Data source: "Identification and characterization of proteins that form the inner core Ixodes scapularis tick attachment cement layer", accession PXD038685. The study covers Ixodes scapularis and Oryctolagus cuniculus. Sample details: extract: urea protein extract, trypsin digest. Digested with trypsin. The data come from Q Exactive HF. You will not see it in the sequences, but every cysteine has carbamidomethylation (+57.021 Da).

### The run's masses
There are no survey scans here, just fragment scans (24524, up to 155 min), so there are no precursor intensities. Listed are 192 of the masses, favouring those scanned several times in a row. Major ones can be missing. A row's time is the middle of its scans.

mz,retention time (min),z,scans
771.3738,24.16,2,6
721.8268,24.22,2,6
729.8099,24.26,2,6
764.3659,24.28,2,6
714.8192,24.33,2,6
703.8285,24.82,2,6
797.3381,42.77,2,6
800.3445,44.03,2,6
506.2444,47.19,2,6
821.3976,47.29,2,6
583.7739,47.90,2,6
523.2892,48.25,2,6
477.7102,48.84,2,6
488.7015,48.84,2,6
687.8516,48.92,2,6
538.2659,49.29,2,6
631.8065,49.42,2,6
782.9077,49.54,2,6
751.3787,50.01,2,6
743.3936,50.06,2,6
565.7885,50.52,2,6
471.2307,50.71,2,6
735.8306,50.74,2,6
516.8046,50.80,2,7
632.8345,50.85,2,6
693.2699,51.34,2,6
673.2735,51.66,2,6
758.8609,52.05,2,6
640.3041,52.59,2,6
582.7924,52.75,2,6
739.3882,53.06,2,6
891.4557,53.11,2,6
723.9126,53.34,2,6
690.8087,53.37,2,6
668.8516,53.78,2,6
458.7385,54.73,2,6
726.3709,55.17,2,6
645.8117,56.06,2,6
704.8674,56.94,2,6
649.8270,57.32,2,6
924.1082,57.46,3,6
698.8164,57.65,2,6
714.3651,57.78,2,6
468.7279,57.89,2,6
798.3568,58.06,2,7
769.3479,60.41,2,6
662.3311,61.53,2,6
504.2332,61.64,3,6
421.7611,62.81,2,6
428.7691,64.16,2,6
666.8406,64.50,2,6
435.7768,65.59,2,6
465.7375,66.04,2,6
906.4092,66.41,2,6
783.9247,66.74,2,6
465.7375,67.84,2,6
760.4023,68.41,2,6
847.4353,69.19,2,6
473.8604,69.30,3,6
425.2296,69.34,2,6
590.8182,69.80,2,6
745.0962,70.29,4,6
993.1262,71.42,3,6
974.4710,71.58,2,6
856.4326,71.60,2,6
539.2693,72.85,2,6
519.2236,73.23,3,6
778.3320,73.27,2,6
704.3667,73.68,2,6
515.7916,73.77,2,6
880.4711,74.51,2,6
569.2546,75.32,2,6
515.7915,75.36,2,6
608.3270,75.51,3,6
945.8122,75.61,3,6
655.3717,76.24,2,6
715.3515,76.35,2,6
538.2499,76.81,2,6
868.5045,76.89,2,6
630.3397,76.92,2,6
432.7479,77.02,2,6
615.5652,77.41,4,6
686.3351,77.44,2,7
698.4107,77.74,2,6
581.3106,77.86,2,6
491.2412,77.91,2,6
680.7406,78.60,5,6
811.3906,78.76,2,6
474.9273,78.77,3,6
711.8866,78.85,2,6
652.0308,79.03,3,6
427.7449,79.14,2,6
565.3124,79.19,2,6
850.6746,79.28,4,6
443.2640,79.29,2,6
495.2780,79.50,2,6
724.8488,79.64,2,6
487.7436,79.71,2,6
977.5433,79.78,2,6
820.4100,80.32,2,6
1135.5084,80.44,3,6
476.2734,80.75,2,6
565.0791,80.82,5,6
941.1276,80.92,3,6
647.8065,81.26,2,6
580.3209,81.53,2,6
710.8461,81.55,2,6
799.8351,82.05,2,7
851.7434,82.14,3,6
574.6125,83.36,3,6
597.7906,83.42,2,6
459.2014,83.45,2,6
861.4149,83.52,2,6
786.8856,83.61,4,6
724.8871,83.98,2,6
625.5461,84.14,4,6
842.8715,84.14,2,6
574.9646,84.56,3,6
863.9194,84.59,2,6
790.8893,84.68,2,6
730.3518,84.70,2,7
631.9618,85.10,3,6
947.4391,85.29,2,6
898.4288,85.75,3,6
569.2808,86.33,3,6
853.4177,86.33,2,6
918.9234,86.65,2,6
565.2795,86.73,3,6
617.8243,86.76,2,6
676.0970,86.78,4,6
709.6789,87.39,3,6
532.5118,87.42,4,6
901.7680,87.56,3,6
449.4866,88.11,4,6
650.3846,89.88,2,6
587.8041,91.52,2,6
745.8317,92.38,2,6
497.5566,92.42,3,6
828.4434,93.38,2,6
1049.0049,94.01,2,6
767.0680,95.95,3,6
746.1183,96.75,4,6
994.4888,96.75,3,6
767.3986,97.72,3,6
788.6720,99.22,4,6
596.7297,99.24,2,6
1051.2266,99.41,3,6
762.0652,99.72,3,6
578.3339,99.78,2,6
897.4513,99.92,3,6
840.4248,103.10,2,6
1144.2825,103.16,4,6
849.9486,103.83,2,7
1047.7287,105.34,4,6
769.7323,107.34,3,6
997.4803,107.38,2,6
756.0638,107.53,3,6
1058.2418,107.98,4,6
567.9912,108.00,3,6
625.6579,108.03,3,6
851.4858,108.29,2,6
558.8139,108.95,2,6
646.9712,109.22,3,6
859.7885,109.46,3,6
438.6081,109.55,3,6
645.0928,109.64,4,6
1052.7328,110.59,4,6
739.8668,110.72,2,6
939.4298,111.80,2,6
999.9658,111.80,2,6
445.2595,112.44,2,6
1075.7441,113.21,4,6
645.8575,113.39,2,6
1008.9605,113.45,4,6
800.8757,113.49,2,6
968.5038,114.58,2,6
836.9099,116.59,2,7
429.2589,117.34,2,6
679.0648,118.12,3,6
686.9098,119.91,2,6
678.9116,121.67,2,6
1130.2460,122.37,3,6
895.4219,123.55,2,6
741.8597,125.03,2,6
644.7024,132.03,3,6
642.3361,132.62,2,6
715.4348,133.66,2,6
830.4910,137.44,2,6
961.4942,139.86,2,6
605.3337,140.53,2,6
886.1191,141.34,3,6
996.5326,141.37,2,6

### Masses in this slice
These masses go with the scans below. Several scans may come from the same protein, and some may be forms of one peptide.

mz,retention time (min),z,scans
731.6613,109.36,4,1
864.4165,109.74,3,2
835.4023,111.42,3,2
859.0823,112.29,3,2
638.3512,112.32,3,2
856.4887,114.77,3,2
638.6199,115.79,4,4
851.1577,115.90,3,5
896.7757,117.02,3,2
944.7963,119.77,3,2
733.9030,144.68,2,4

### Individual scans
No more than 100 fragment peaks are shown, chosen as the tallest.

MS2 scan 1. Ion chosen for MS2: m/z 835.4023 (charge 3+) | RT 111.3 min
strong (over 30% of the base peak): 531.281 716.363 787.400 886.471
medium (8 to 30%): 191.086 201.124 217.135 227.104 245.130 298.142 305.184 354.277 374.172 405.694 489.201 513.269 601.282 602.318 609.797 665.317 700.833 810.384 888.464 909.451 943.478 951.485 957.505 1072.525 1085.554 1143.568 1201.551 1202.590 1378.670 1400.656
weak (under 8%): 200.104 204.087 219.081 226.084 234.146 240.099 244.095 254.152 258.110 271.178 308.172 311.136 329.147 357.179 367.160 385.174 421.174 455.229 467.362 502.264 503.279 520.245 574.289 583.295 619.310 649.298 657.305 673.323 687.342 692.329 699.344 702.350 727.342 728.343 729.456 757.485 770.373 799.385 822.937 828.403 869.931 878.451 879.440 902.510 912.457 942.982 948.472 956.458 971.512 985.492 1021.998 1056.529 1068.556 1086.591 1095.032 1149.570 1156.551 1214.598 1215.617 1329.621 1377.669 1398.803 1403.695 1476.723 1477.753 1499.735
Peptide call: SMPFEDIAHVYEQAVANAPEASK, 99%
Assigned peaks:
191.086 a2
200.104 internal-QA
217.135 internal-PF-CO
219.081 b2
227.104 internal-PE
234.146 y2
240.099 internal-EQ-H2O
245.130 internal-PF
258.110 internal-EQ
298.142 internal-APE
305.184 y3
308.172 internal-AHV
311.136 internal-EQA-H2O
329.147 internal-EQA
374.172 internal-PFE
385.174 internal-PEAS
421.174 internal-YEQ
489.201 internal-PFED
513.269 y5-H2O
520.245 internal-VYEQ
531.281 y5
602.318 y6
673.323 internal-PFEDIA
716.363 y7
770.373 y8-NH3
787.400 y8
886.471 y9
948.472 y18-NH3++
957.505 y10
1085.554 y11
1095.032 y20++
1143.568 y21++
1214.598 y12
1377.669 y13
1378.670 y13 iso1
1476.723 y14

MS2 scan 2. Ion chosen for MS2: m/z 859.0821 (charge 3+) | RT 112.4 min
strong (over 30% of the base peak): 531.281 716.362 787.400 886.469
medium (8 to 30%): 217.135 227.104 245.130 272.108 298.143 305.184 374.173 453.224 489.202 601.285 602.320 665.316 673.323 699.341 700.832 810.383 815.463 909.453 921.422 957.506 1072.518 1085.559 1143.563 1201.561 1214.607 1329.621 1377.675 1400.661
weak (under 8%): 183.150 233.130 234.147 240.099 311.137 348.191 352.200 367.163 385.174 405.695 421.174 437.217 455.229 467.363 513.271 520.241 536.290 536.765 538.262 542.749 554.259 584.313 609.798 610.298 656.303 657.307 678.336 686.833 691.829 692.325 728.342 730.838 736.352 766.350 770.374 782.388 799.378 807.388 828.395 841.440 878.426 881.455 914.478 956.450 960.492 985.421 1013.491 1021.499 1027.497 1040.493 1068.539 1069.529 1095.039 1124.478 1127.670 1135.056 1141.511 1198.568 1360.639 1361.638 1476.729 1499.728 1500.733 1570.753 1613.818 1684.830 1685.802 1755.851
Relative to scan 1, the neutral mass is about 71.04 Da heavier. Recurring here: that scan's y9, y10, y11, y12, y13, y14, y20++ and y21++.
Peptide call: ASMPFEDIAHVYEQAVANAPEASK, 99%
Assigned peaks:
217.135 internal-PF-CO
227.104 internal-PE
234.147 y2
245.130 internal-PF
272.108 b3-H2O
298.143 internal-APE
305.184 y3
374.173 internal-PFE
385.174 internal-PEAS
421.174 internal-YEQ
437.217 internal-DIAH
489.202 internal-PFED
513.271 y5-H2O
520.241 internal-VYEQ
531.281 y5
584.313 y6-H2O
602.320 y6
673.323 internal-PFEDIA
699.341 y7-NH3
716.362 y7
770.374 y8-NH3
787.400 y8
886.469 y9
957.506 y10
1021.499 y19++
1068.539 y11-NH3
1085.559 y11
1095.039 y20++
1135.056 y21-NH3++
1143.563 y21++
1198.568 b11
1214.607 y12
1360.639 y13-NH3
1361.638 b12
1377.675 y13
1476.729 y14
1613.818 y15
1684.830 y16

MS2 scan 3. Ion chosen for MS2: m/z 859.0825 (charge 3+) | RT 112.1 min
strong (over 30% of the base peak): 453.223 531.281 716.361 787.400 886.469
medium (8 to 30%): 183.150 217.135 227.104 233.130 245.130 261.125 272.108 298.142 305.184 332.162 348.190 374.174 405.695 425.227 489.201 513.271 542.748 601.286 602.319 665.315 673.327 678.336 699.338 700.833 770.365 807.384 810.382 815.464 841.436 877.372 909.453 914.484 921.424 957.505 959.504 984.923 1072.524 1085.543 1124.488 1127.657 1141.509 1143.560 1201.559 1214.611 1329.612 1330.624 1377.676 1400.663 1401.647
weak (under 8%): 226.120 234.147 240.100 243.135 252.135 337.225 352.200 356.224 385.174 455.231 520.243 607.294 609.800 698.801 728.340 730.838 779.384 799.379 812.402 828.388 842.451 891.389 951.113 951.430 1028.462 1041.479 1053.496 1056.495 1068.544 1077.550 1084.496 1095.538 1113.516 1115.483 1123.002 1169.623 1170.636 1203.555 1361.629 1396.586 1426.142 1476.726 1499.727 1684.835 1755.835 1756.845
The same precursor as scan 2 and at about the same time. Shared peaks include scan 2's y7, y8, y9, y10, y12, y13, y16 and y21++.
Peptide call: ASMPFEDIAHVYEQAVANAPEASK, 99%
Assigned peaks:
217.135 internal-PF-CO
227.104 internal-PE
234.147 y2
245.130 internal-PF
272.108 b3-H2O
298.142 internal-APE
305.184 y3
374.174 internal-PFE
385.174 internal-PEAS
489.201 internal-PFED
513.271 y5-H2O
520.243 internal-VYEQ
531.281 y5
602.319 y6
673.327 internal-PFEDIA
699.338 y7-NH3
716.361 y7
770.365 y8-NH3
787.400 y8
886.469 y9
891.389 b8
957.505 y10
1068.544 y11-NH3
1143.560 y21++
1214.611 y12
1361.629 b12
1377.676 y13
1684.835 y16

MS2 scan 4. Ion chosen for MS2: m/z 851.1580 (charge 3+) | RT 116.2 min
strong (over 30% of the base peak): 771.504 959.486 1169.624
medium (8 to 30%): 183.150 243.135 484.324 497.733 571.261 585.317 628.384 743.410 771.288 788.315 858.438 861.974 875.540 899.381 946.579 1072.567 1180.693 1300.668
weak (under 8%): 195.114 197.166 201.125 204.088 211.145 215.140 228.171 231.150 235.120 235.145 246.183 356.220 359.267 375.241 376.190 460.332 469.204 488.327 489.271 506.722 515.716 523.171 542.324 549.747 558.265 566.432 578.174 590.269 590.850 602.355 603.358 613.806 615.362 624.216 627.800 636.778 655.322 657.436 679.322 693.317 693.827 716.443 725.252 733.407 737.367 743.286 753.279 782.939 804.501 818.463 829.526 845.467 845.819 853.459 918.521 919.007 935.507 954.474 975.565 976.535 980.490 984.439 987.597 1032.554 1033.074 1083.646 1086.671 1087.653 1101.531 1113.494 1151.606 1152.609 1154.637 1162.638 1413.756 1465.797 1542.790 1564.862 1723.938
Peptide call: KVFLDLLSAVGNNPHAAFGLQLVK, 99%
Assigned peaks:
211.145 b2-NH3
228.171 b2
246.183 y2
359.267 y3
375.241 b3
376.190 internal-FLD
460.332 a4
488.327 b4
489.271 internal-FLDL
542.324 y10++
590.850 y11++
603.358 b5
657.436 y6
716.443 b6
733.407 y14++
782.939 y15++
804.501 y7
818.463 y16++
829.526 b7
845.467 precursor-NH3+++
853.459 y17-NH3++
861.974 y17++
875.540 y8
918.521 y18++
946.579 y9
976.535 b19++
987.597 b9
1032.554 y20++
1033.074 b20++
1083.646 y10
1086.671 b10
1162.638 y22++
1180.693 y11
1465.797 y14
1564.862 y15

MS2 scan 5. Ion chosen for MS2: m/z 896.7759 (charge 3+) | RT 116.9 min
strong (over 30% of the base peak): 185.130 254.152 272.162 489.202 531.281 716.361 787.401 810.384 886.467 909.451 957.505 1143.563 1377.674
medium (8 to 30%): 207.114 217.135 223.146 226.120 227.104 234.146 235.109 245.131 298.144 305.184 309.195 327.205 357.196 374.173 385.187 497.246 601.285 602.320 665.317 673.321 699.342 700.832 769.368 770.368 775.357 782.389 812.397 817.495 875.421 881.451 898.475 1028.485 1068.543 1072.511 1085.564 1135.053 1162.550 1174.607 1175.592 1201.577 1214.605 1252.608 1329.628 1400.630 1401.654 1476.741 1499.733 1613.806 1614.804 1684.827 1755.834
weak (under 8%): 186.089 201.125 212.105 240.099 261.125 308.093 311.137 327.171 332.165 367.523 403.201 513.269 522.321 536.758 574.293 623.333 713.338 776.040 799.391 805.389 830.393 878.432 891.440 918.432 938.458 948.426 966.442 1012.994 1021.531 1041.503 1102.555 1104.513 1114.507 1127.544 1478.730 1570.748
Relative to scan 3, this peptide measures about 113.08 Da heavier. The peaks in common include scan 3's y7, y8, y9, y10, y12, y13, y16 and y21++.
Peptide call: LASMPFEDIAHVYEQAVANAPEASK, 99%
Assigned peaks:
185.130 b2
186.089 internal-AN
217.135 internal-PF-CO
227.104 internal-PE
234.146 y2
245.131 internal-PF
254.152 b3-H2O
272.162 b3
298.144 internal-APE
305.184 y3
374.173 internal-PFE
403.201 b4
489.202 internal-PFED
513.269 y5-H2O
531.281 y5
602.320 y6
673.321 internal-PFEDIA
699.342 y7-NH3
716.361 y7
770.368 y8-NH3
787.401 y8
886.467 y9
957.505 y10
1012.994 y19-NH3++
1068.543 y11-NH3
1085.564 y11
1135.053 y21-NH3++
1143.563 y21++
1214.605 y12
1252.608 y23++
1377.674 y13
1476.741 y14
1613.806 y15
1614.804 y15 iso1
1684.827 y16

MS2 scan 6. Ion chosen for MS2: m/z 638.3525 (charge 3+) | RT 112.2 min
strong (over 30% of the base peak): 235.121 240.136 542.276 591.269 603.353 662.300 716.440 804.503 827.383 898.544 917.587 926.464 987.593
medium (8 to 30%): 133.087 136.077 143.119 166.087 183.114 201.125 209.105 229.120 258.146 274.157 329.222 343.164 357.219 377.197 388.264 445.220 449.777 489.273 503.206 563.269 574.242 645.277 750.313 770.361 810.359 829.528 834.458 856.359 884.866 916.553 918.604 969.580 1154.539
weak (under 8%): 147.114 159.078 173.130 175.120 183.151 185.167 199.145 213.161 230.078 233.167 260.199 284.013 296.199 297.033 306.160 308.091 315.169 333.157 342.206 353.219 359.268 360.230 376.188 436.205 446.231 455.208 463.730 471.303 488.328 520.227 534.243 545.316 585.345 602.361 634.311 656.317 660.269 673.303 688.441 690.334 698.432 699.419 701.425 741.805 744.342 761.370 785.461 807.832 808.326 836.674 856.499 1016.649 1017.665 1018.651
Relative to scan 4, this peptide measures about 638.42 Da lighter. Shared peaks include scan 4's b4, b5, b6, b7 and b9. Shifted by that mass: scan 4's y7 to 166.087 (y1 here), y10 to 445.220 (y4 here), y11 to 542.276 (y5 here), y14 to 827.383 (y8 here), y15 to 926.464 (y9 here).
Peptide call: KVFLDLLSAVGNNPHAAF, 99%
Assigned peaks:
159.078 internal-SA
166.087 y1
173.130 internal-LS-CO
183.114 internal-LS-H2O
201.125 internal-LS
209.105 internal-HA
229.120 internal-LD
235.121 internal-PH
240.136 internal-SAV-H2O
258.146 internal-SAV
306.160 internal-PHA
315.169 internal-SAVG
342.206 internal-LDL
360.230 internal-VFL
376.188 internal-FLD
377.197 internal-PHAA
445.220 y4
449.777 b8-H2O++
463.730 y9++
471.303 b4-NH3
488.328 b4
489.273 internal-FLDL
542.276 y5
585.345 b5-H2O
603.353 b5
656.317 y6
688.441 a6
698.432 b6-H2O
699.419 b6-NH3
716.440 b6
770.361 y7
810.359 y8-NH3
827.383 y8
829.528 b7
898.544 b8-H2O
916.553 b8
926.464 y9
969.580 b9-H2O
987.593 b9

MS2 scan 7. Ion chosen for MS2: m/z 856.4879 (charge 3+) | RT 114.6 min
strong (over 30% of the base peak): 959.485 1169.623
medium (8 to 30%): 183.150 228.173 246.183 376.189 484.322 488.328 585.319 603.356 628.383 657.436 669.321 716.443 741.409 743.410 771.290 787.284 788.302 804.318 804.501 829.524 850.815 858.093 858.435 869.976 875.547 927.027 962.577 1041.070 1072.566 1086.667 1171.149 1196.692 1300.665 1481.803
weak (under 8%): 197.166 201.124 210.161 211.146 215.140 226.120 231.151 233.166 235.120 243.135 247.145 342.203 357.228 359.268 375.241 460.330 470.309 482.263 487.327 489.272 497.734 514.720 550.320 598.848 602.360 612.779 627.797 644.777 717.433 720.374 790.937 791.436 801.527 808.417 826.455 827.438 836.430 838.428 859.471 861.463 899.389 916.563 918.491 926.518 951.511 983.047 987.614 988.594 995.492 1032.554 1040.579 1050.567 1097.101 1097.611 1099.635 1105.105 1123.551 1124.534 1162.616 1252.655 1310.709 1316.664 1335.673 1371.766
Peptide call: KVFLDLLSAVGNNPH[+15.9949]AAFGLQLVK, 25%
Assigned peaks:
210.161 b2-H2O
211.146 b2-NH3
228.173 b2
246.183 y2
342.203 internal-LDL
357.228 b3-H2O
359.268 y3
375.241 b3
376.189 internal-FLD
460.330 a4
470.309 b4-H2O
487.327 y4
488.328 b4
489.272 internal-FLDL
550.320 y10++
598.848 y11++
603.356 b5
657.436 y6
716.443 b6
741.409 y14++
790.937 y15++
791.436 y15++ iso1
801.527 a7
804.501 y7
826.455 y16++
829.524 b7
850.815 precursor-NH3+++
861.463 y17-NH3++
869.976 y17++
875.547 y8
916.563 b8
926.518 y18++
927.027 y18++ iso1
983.047 y19++
1032.554 b20-NH3++
1040.579 y20++
1041.070 b20++
1086.667 b10
1097.101 y21++
1097.611 y21++ iso1
1099.635 y10
1105.105 b21++
1196.692 y11
1371.766 b13
1481.803 y14

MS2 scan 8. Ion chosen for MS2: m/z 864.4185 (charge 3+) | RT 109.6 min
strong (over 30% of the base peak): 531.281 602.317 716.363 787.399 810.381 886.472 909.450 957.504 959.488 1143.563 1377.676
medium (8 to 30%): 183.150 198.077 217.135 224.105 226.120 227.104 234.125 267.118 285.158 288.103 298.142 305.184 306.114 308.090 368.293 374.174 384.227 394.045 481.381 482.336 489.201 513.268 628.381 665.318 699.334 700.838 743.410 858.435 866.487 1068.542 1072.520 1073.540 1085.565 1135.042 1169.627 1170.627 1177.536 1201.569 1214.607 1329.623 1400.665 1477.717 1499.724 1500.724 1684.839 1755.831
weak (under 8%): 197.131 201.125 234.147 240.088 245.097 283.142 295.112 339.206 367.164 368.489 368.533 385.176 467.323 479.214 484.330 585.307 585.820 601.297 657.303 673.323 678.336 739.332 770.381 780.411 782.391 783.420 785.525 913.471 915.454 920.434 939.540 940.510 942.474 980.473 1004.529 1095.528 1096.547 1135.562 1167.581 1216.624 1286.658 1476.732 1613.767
Against scan 3, this peptide measures about 16.01 Da heavier. Shared peaks include that scan's y7, y8, y9, y10, y12, y13, y16 and y21++.
Peptide call: ASM[+15.9949]PFEDIAHVYEQAVANAPEASK, 90%
Assigned peaks:
234.147 y2
283.142 internal-NAP
285.158 internal-VAN
288.103 b3-H2O
298.142 internal-APE
305.184 y3
306.114 b3
374.174 internal-PFE
385.176 internal-PEAS
489.201 internal-PFED
513.268 y5-H2O
531.281 y5
602.317 y6
673.323 internal-PFEDIA
699.334 y7-NH3
716.363 y7
770.381 y8-NH3
787.399 y8
886.472 y9
957.504 y10
1068.542 y11-NH3
1085.565 y11
1135.042 y21-NH3++
1143.563 y21++
1214.607 y12
1377.676 y13
1476.732 y14
1684.839 y16

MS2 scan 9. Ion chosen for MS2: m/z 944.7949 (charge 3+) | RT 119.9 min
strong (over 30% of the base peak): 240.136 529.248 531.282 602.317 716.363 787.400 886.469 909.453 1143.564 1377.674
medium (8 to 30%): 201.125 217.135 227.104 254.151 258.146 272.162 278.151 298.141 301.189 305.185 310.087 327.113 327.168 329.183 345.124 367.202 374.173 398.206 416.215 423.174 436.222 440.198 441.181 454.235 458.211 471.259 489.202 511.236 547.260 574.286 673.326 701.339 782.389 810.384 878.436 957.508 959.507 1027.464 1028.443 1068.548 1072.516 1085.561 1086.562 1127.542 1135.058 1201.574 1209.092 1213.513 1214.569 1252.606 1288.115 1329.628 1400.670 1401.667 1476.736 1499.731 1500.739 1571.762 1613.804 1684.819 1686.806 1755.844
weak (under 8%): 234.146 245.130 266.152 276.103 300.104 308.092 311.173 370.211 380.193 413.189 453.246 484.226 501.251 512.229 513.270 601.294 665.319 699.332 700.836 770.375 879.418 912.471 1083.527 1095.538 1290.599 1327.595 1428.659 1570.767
Compared with scan 5, this peptide measures about 144.06 Da heavier. Shared peaks include that scan's y10, y11, y13, y14, y15, y16, y21++ and y23++. Moved by the same mass: scan 5's b2 to 329.183 (b4 here), b3 to 416.215 (b5 here), b4 to 547.260 (b6 here).
Peptide call: GSLASMPFEDIAHVYEQAVANAPEASK, 99%
Assigned peaks:
201.125 internal-SL
217.135 internal-PF-CO
227.104 internal-PE
234.146 y2
240.136 b3-H2O
245.130 internal-PF
254.151 internal-SLA-H2O
258.146 b3
272.162 internal-SLA
298.141 internal-APE
301.189 a4
305.185 y3
311.173 b4-H2O
329.183 b4
370.211 internal-QAVA
374.173 internal-PFE
398.206 b5-H2O
416.215 b5
489.202 internal-PFED
513.270 y5-H2O
529.248 b6-H2O
531.282 y5
547.260 b6
602.317 y6
673.326 internal-PFEDIA
699.332 y7-NH3
716.363 y7
770.375 y8-NH3
787.400 y8
886.469 y9
957.508 y10
1068.548 y11-NH3
1085.561 y11
1086.562 y11 iso1
1135.058 y21-NH3++
1143.564 y21++
1201.574 b12-H2O
1209.092 y22++
1252.606 y23++
1288.115 y24++
1377.674 y13
1476.736 y14
1613.804 y15
1684.819 y16

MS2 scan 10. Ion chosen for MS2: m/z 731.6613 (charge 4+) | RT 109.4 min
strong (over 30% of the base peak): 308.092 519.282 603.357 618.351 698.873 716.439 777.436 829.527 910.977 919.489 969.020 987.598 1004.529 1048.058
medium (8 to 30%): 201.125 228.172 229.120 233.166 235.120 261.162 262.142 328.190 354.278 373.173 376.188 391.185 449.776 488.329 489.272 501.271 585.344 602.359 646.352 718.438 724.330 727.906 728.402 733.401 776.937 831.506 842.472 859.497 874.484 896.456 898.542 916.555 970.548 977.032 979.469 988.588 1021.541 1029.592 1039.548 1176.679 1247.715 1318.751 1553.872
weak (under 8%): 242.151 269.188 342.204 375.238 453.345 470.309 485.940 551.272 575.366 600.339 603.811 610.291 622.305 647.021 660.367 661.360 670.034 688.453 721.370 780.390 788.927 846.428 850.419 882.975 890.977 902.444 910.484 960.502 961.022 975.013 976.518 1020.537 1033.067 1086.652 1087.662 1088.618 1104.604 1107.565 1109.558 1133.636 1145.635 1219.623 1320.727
Relative to scan 4, the neutral mass is about 372.16 Da heavier. Recurring here: that scan's b4, b5, b6, b7, b9, b10, b19++ and b20++. Moved by the same mass: that scan's y2 to 618.351 (y5 here), y6 to 1029.592 (y9 here), y7 to 1176.679 (y10 here), y8 to 1247.715 (y11 here), y9 to 1318.751 (y12 here).
Peptide call: KVFLDLLSAVGNNPHAAFGLQLVKEDK, 99%
Assigned peaks:
201.125 internal-LS
228.172 b2
229.120 internal-LD
233.166 internal-FL-CO
235.120 internal-PH
242.151 internal-LQ
261.162 internal-FL
262.142 y2
342.204 internal-LDL
373.173 y3-H2O
375.238 b3
376.188 internal-FLD
391.185 y3
449.776 b8-H2O++
470.309 b4-H2O
485.940 y13+++
488.329 b4
489.272 internal-FLDL
501.271 y4-H2O
519.282 y4
585.344 b5-H2O
600.339 y5-H2O
603.357 b5
618.351 y5
646.352 y18+++
670.034 y19+++
716.439 b6
728.402 y13++
776.937 y14++
777.436 y14++ iso1
829.527 b7
842.472 y7-NH3
859.497 y7
874.484 b17++
890.977 y16++
898.542 b8-H2O
910.484 y17-H2O++
910.977 y17-NH3++
916.555 b8
919.489 y17++
960.502 y18-NH3++
969.020 y18++
970.548 b9-NH3
976.518 b19++
987.598 b9
1004.529 y19++
1029.592 y9
1033.067 b20++
1039.548 y20-NH3++
1048.058 y20++
1086.652 b10
1087.662 b10 iso1
1104.604 y21++
1176.679 y10
1247.715 y11
1318.751 y12

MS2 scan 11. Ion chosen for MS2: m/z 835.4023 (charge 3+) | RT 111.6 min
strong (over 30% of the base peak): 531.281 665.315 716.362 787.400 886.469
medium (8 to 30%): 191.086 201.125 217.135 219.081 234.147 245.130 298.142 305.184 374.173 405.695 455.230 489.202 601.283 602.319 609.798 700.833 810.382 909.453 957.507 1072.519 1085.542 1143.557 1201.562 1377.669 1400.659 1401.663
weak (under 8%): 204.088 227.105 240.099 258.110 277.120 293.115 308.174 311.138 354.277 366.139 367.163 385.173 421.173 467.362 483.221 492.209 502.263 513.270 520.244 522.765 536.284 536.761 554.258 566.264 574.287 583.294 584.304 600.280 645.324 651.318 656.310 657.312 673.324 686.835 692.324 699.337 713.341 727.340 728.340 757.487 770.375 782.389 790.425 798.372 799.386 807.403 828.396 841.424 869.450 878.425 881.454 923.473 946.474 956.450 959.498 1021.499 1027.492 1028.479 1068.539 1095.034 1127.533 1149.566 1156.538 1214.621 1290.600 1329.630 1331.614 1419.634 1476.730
The same precursor as scan 1 and at about the same time. The peaks in common include that scan's y8, y9, y10, y12, y13, y14, y20++ and y21++.
Peptide call: SMPFEDIAHVYEQAVANAPEASK, 99%
Assigned peaks:
191.086 a2
217.135 internal-PF-CO
219.081 b2
227.105 internal-PE
234.147 y2
240.099 internal-EQ-H2O
245.130 internal-PF
258.110 internal-EQ
277.120 internal-FE
293.115 internal-YE
298.142 internal-APE
305.184 y3
308.174 internal-AHV
374.173 internal-PFE
385.173 internal-PEAS
421.173 internal-YEQ
489.202 internal-PFED
492.209 internal-YEQA
513.270 y5-H2O
520.244 internal-VYEQ
531.281 y5
584.304 y6-H2O
602.319 y6
673.324 internal-PFEDIA
699.337 y7-NH3
716.362 y7
770.375 y8-NH3
787.400 y8
807.403 y15++
869.450 y9-NH3
886.469 y9
957.507 y10
1021.499 y19++
1068.539 y11-NH3
1095.034 y20++
1127.533 b10
1143.557 y21++
1214.621 y12
1290.600 b11
1377.669 y13
1419.634 b12
1476.730 y14

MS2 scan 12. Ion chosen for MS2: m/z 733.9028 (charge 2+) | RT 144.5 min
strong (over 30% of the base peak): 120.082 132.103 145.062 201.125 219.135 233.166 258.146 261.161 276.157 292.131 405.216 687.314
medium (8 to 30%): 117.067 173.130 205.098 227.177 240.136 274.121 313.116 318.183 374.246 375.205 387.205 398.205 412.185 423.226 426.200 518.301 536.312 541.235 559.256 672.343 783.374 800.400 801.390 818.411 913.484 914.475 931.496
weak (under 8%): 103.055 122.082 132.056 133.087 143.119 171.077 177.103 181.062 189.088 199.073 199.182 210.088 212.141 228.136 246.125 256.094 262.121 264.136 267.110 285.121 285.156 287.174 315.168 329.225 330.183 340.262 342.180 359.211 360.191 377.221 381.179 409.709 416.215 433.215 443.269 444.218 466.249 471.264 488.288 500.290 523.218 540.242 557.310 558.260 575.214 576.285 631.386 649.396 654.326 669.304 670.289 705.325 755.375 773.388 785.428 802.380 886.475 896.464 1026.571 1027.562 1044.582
Peptide call: ESGGLNFLILFGSL, 99%
Assigned peaks:
117.067 internal-SG-CO
120.082 imm(F)
132.103 y1
145.062 internal-SG
177.103 internal-FG-CO
189.088 a2
199.073 b2-H2O
199.182 internal-LI-CO
201.125 y2-H2O
205.098 internal-FG
219.135 y2
227.177 internal-LI
228.136 internal-LN
233.166 internal-FL-CO
256.094 b3-H2O
258.146 y3-H2O
261.161 internal-FL
262.121 internal-NF
274.121 internal-FGS-H2O
276.157 y3
285.156 internal-GLN
292.131 internal-FGS
313.116 b4-H2O
315.168 internal-SGGL
318.183 internal-LFG
340.262 internal-LIL
342.180 internal-GGLN
374.246 internal-FLI
375.205 internal-LNF
405.216 y4-H2O
423.226 y4
426.200 b5-H2O
488.288 internal-LNFL
518.301 y5-H2O
536.312 y5
540.242 b6-H2O
541.235 b6-NH3
558.260 b6
631.386 y6-H2O
649.396 y6
687.314 b7-H2O
705.325 b7
800.400 b8-H2O
801.390 b8-NH3
818.411 b8
913.484 b9-H2O
914.475 b9-NH3
931.496 b9
1026.571 b10-H2O
1027.562 b10-NH3
1044.582 b10

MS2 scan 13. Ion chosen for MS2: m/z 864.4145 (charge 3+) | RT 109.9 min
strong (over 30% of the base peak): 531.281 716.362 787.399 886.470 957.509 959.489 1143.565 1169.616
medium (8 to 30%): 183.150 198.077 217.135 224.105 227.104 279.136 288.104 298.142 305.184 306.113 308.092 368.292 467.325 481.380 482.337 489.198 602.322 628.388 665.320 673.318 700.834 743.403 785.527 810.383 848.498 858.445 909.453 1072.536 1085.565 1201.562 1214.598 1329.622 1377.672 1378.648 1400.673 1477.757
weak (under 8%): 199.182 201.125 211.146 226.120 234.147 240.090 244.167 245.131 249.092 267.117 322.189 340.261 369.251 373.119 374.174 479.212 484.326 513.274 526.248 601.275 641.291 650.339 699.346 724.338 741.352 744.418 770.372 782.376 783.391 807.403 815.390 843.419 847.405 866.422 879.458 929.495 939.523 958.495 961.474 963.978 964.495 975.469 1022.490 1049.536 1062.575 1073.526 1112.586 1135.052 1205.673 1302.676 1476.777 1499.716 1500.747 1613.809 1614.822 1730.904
Same precursor as scan 8 and at about the same time. Recurring here: that scan's y7, y8, y9, y10, y11, y12, y13 and y21++.
Peptide call: ASM[+15.9949]PFEDIAHVYEQAVANAPEASK, 99%
Assigned peaks:
234.147 y2
288.104 b3-H2O
298.142 internal-APE
305.184 y3
306.113 b3
322.189 internal-IAH
374.174 internal-PFE
489.198 internal-PFED
513.274 y5-H2O
531.281 y5
602.322 y6
673.318 internal-PFEDIA
716.362 y7
770.372 y8-NH3
787.399 y8
807.403 y15++
886.470 y9
957.509 y10
1085.565 y11
1135.052 y21-NH3++
1143.565 y21++
1214.598 y12
1377.672 y13
1613.809 y15
1614.822 y15 iso1

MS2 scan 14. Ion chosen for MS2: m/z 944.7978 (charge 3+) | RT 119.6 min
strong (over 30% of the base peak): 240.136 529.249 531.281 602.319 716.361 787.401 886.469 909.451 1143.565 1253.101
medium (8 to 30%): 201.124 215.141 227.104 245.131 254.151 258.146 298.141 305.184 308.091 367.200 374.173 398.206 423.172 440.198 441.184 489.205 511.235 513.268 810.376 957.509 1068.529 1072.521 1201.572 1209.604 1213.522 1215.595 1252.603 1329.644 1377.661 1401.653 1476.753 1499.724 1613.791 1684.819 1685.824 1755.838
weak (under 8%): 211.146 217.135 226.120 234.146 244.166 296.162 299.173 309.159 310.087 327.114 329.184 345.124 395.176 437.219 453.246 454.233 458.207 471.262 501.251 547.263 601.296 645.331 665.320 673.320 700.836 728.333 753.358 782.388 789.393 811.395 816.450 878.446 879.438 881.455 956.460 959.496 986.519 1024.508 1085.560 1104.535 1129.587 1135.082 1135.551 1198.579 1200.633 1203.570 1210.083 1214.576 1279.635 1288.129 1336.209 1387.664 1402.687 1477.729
The same precursor as scan 9 and at about the same time. Shared peaks include scan 9's y10, y11, y13, y14, y15, y21++, y23++ and y24++.
Peptide call: GSLASMPFEDIAHVYEQAVANAPEASK, 99%
Assigned peaks:
201.124 internal-SL
217.135 internal-PF-CO
227.104 internal-PE
234.146 y2
240.136 b3-H2O
245.131 internal-PF
258.146 b3
298.141 internal-APE
299.173 internal-QAV
305.184 y3
329.184 b4
374.173 internal-PFE
398.206 b5-H2O
437.219 internal-DIAH
489.205 internal-PFED
513.268 y5-H2O
529.249 b6-H2O
531.281 y5
547.263 b6
602.319 y6
673.320 internal-PFEDIA
716.361 y7
787.401 y8
886.469 y9
957.509 y10
1068.529 y11-NH3
1085.560 y11
1143.565 y21++
1201.572 b12-H2O
1252.603 y23++
1253.101 y23++ iso1
1288.129 y24++
1377.661 y13
1476.753 y14
1613.791 y15

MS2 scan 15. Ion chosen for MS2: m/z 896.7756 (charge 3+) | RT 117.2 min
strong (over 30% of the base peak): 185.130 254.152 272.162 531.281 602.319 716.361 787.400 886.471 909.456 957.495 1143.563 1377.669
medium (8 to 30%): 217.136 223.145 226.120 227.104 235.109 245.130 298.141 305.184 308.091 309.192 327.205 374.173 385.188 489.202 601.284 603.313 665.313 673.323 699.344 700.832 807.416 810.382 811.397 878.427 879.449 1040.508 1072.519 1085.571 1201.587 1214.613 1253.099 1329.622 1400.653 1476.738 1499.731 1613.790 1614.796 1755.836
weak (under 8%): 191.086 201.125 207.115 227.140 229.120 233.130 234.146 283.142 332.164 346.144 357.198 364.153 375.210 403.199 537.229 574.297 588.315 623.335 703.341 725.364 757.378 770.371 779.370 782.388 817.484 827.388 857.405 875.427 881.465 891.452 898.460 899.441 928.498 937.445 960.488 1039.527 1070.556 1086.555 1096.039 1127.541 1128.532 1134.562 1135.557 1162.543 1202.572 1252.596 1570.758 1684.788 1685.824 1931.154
Same precursor as scan 5 and at about the same time. Recurring here: scan 5's y10, y11, y12, y13, y14, y15, y21++ and y23++.
Peptide call: LASMPFEDIAHVYEQAVANAPEASK, 99%
Assigned peaks:
185.130 b2
201.125 internal-DI-CO
217.136 internal-PF-CO
227.104 internal-PE
229.120 internal-DI
234.146 y2
245.130 internal-PF
254.152 b3-H2O
272.162 b3
283.142 internal-NAP
298.141 internal-APE
305.184 y3
374.173 internal-PFE
375.210 a4
385.188 b4-H2O
403.199 b4
489.202 internal-PFED
531.281 y5
602.319 y6
673.323 internal-PFEDIA
699.344 y7-NH3
716.361 y7
770.371 y8-NH3
787.400 y8
807.416 y15++
857.405 b15-H2O++
886.471 y9
957.495 y10
1085.571 y11
1134.562 y21-H2O++
1143.563 y21++
1214.613 y12
1252.596 y23++
1253.099 y23++ iso1
1377.669 y13
1476.738 y14
1613.790 y15
1614.796 y15 iso1

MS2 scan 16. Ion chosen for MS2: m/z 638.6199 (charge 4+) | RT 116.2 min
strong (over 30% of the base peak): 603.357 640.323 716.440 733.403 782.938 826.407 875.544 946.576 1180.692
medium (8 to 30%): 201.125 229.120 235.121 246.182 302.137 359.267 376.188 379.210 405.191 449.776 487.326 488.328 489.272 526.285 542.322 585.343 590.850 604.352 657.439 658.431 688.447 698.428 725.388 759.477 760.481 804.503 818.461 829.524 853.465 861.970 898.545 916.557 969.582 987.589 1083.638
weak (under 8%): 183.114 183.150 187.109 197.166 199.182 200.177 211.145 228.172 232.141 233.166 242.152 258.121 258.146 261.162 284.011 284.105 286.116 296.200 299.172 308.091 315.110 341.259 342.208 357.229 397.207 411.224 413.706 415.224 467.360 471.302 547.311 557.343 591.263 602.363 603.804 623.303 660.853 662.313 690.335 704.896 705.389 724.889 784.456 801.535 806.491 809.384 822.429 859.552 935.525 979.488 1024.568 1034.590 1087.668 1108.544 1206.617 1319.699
The same neutral mass as scan 4, in a different charge state and at about the same time. Shared peaks include that scan's y10, y10++, y11, y11++, y14++, y15++, y16++ and y17++.
Peptide call: KVFLDLLSAVGNNPHAAFGLQLVK, 99%
Assigned peaks:
183.114 internal-LS-H2O
200.177 a2
201.125 internal-LS
211.145 b2-NH3
228.172 b2
229.120 internal-LD
233.166 internal-FL-CO
235.121 internal-PH
242.152 internal-LQ
246.182 y2
258.146 internal-SAV
261.162 internal-FL
286.116 internal-GNN
299.172 internal-GLQ
341.259 y3-H2O
357.229 b3-H2O
359.267 y3
376.188 internal-FLD
449.776 b8-H2O++
471.302 b4-NH3
487.326 y4
488.328 b4
489.272 y14+++
542.322 y10++
585.343 b5-H2O
590.850 y11++
603.357 b5
657.439 y6
688.447 a6
698.428 b6-H2O
704.896 y13++
716.440 b6
724.889 y14-NH3++
733.403 y14++
782.938 y15++
804.503 y7
818.461 y16++
829.524 b7
853.465 y17-NH3++
861.970 y17++
875.544 y8
898.545 b8-H2O
916.557 b8
946.576 y9
969.582 b9-H2O
987.589 b9
1024.568 b20-NH3++
1083.638 y10
1180.692 y11

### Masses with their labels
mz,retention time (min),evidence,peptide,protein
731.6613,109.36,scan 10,KVFLDLLSAVGNNPHAAFGLQLVKEDK,Putative vitellogenin-2 (A0A4D5RG15)
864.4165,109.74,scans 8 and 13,ASM[+15.9949]PFEDIAHVYEQAVANAPEASK,Putative vitellogenin-2 (A0A4D5RG15)
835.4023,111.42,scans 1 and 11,SMPFEDIAHVYEQAVANAPEASK,Putative vitellogenin-2 (A0A4D5RG15)
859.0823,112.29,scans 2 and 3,ASMPFEDIAHVYEQAVANAPEASK,Putative vitellogenin-2 (A0A4D5RG15)
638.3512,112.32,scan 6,KVFLDLLSAVGNNPHAAF,Putative vitellogenin-2 (A0A4D5RG15)
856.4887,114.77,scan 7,KVFLDLLSAVGNNPH[+15.9949]AAFGLQLVK (only a guess),"Putative vitellogenin-2 (A0A4D5RG15), if the peptide is right"
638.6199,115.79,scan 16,KVFLDLLSAVGNNPHAAFGLQLVK,Putative vitellogenin-2 (A0A4D5RG15)
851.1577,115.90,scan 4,KVFLDLLSAVGNNPHAAFGLQLVK,Putative vitellogenin-2 (A0A4D5RG15)
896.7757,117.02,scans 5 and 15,LASMPFEDIAHVYEQAVANAPEASK,Putative vitellogenin-2 (A0A4D5RG15)
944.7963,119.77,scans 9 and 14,GSLASMPFEDIAHVYEQAVANAPEASK,Putative vitellogenin-2 (A0A4D5RG15)
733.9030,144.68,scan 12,ESGGLNFLILFGSL,Putative vitellogenin-2 (A0A4D5RG15)

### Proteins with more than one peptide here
- Scans 1, 2, 3, 4, 5, 6, 8, 9, 10, 11, 12, 13, 14, 15 and 16: 8 peptides of Putative vitellogenin-2 (A0A4D5RG15). These scans cover residues 343-380 and 385-411 of its 1537 residues. Scan 7 may belong here too.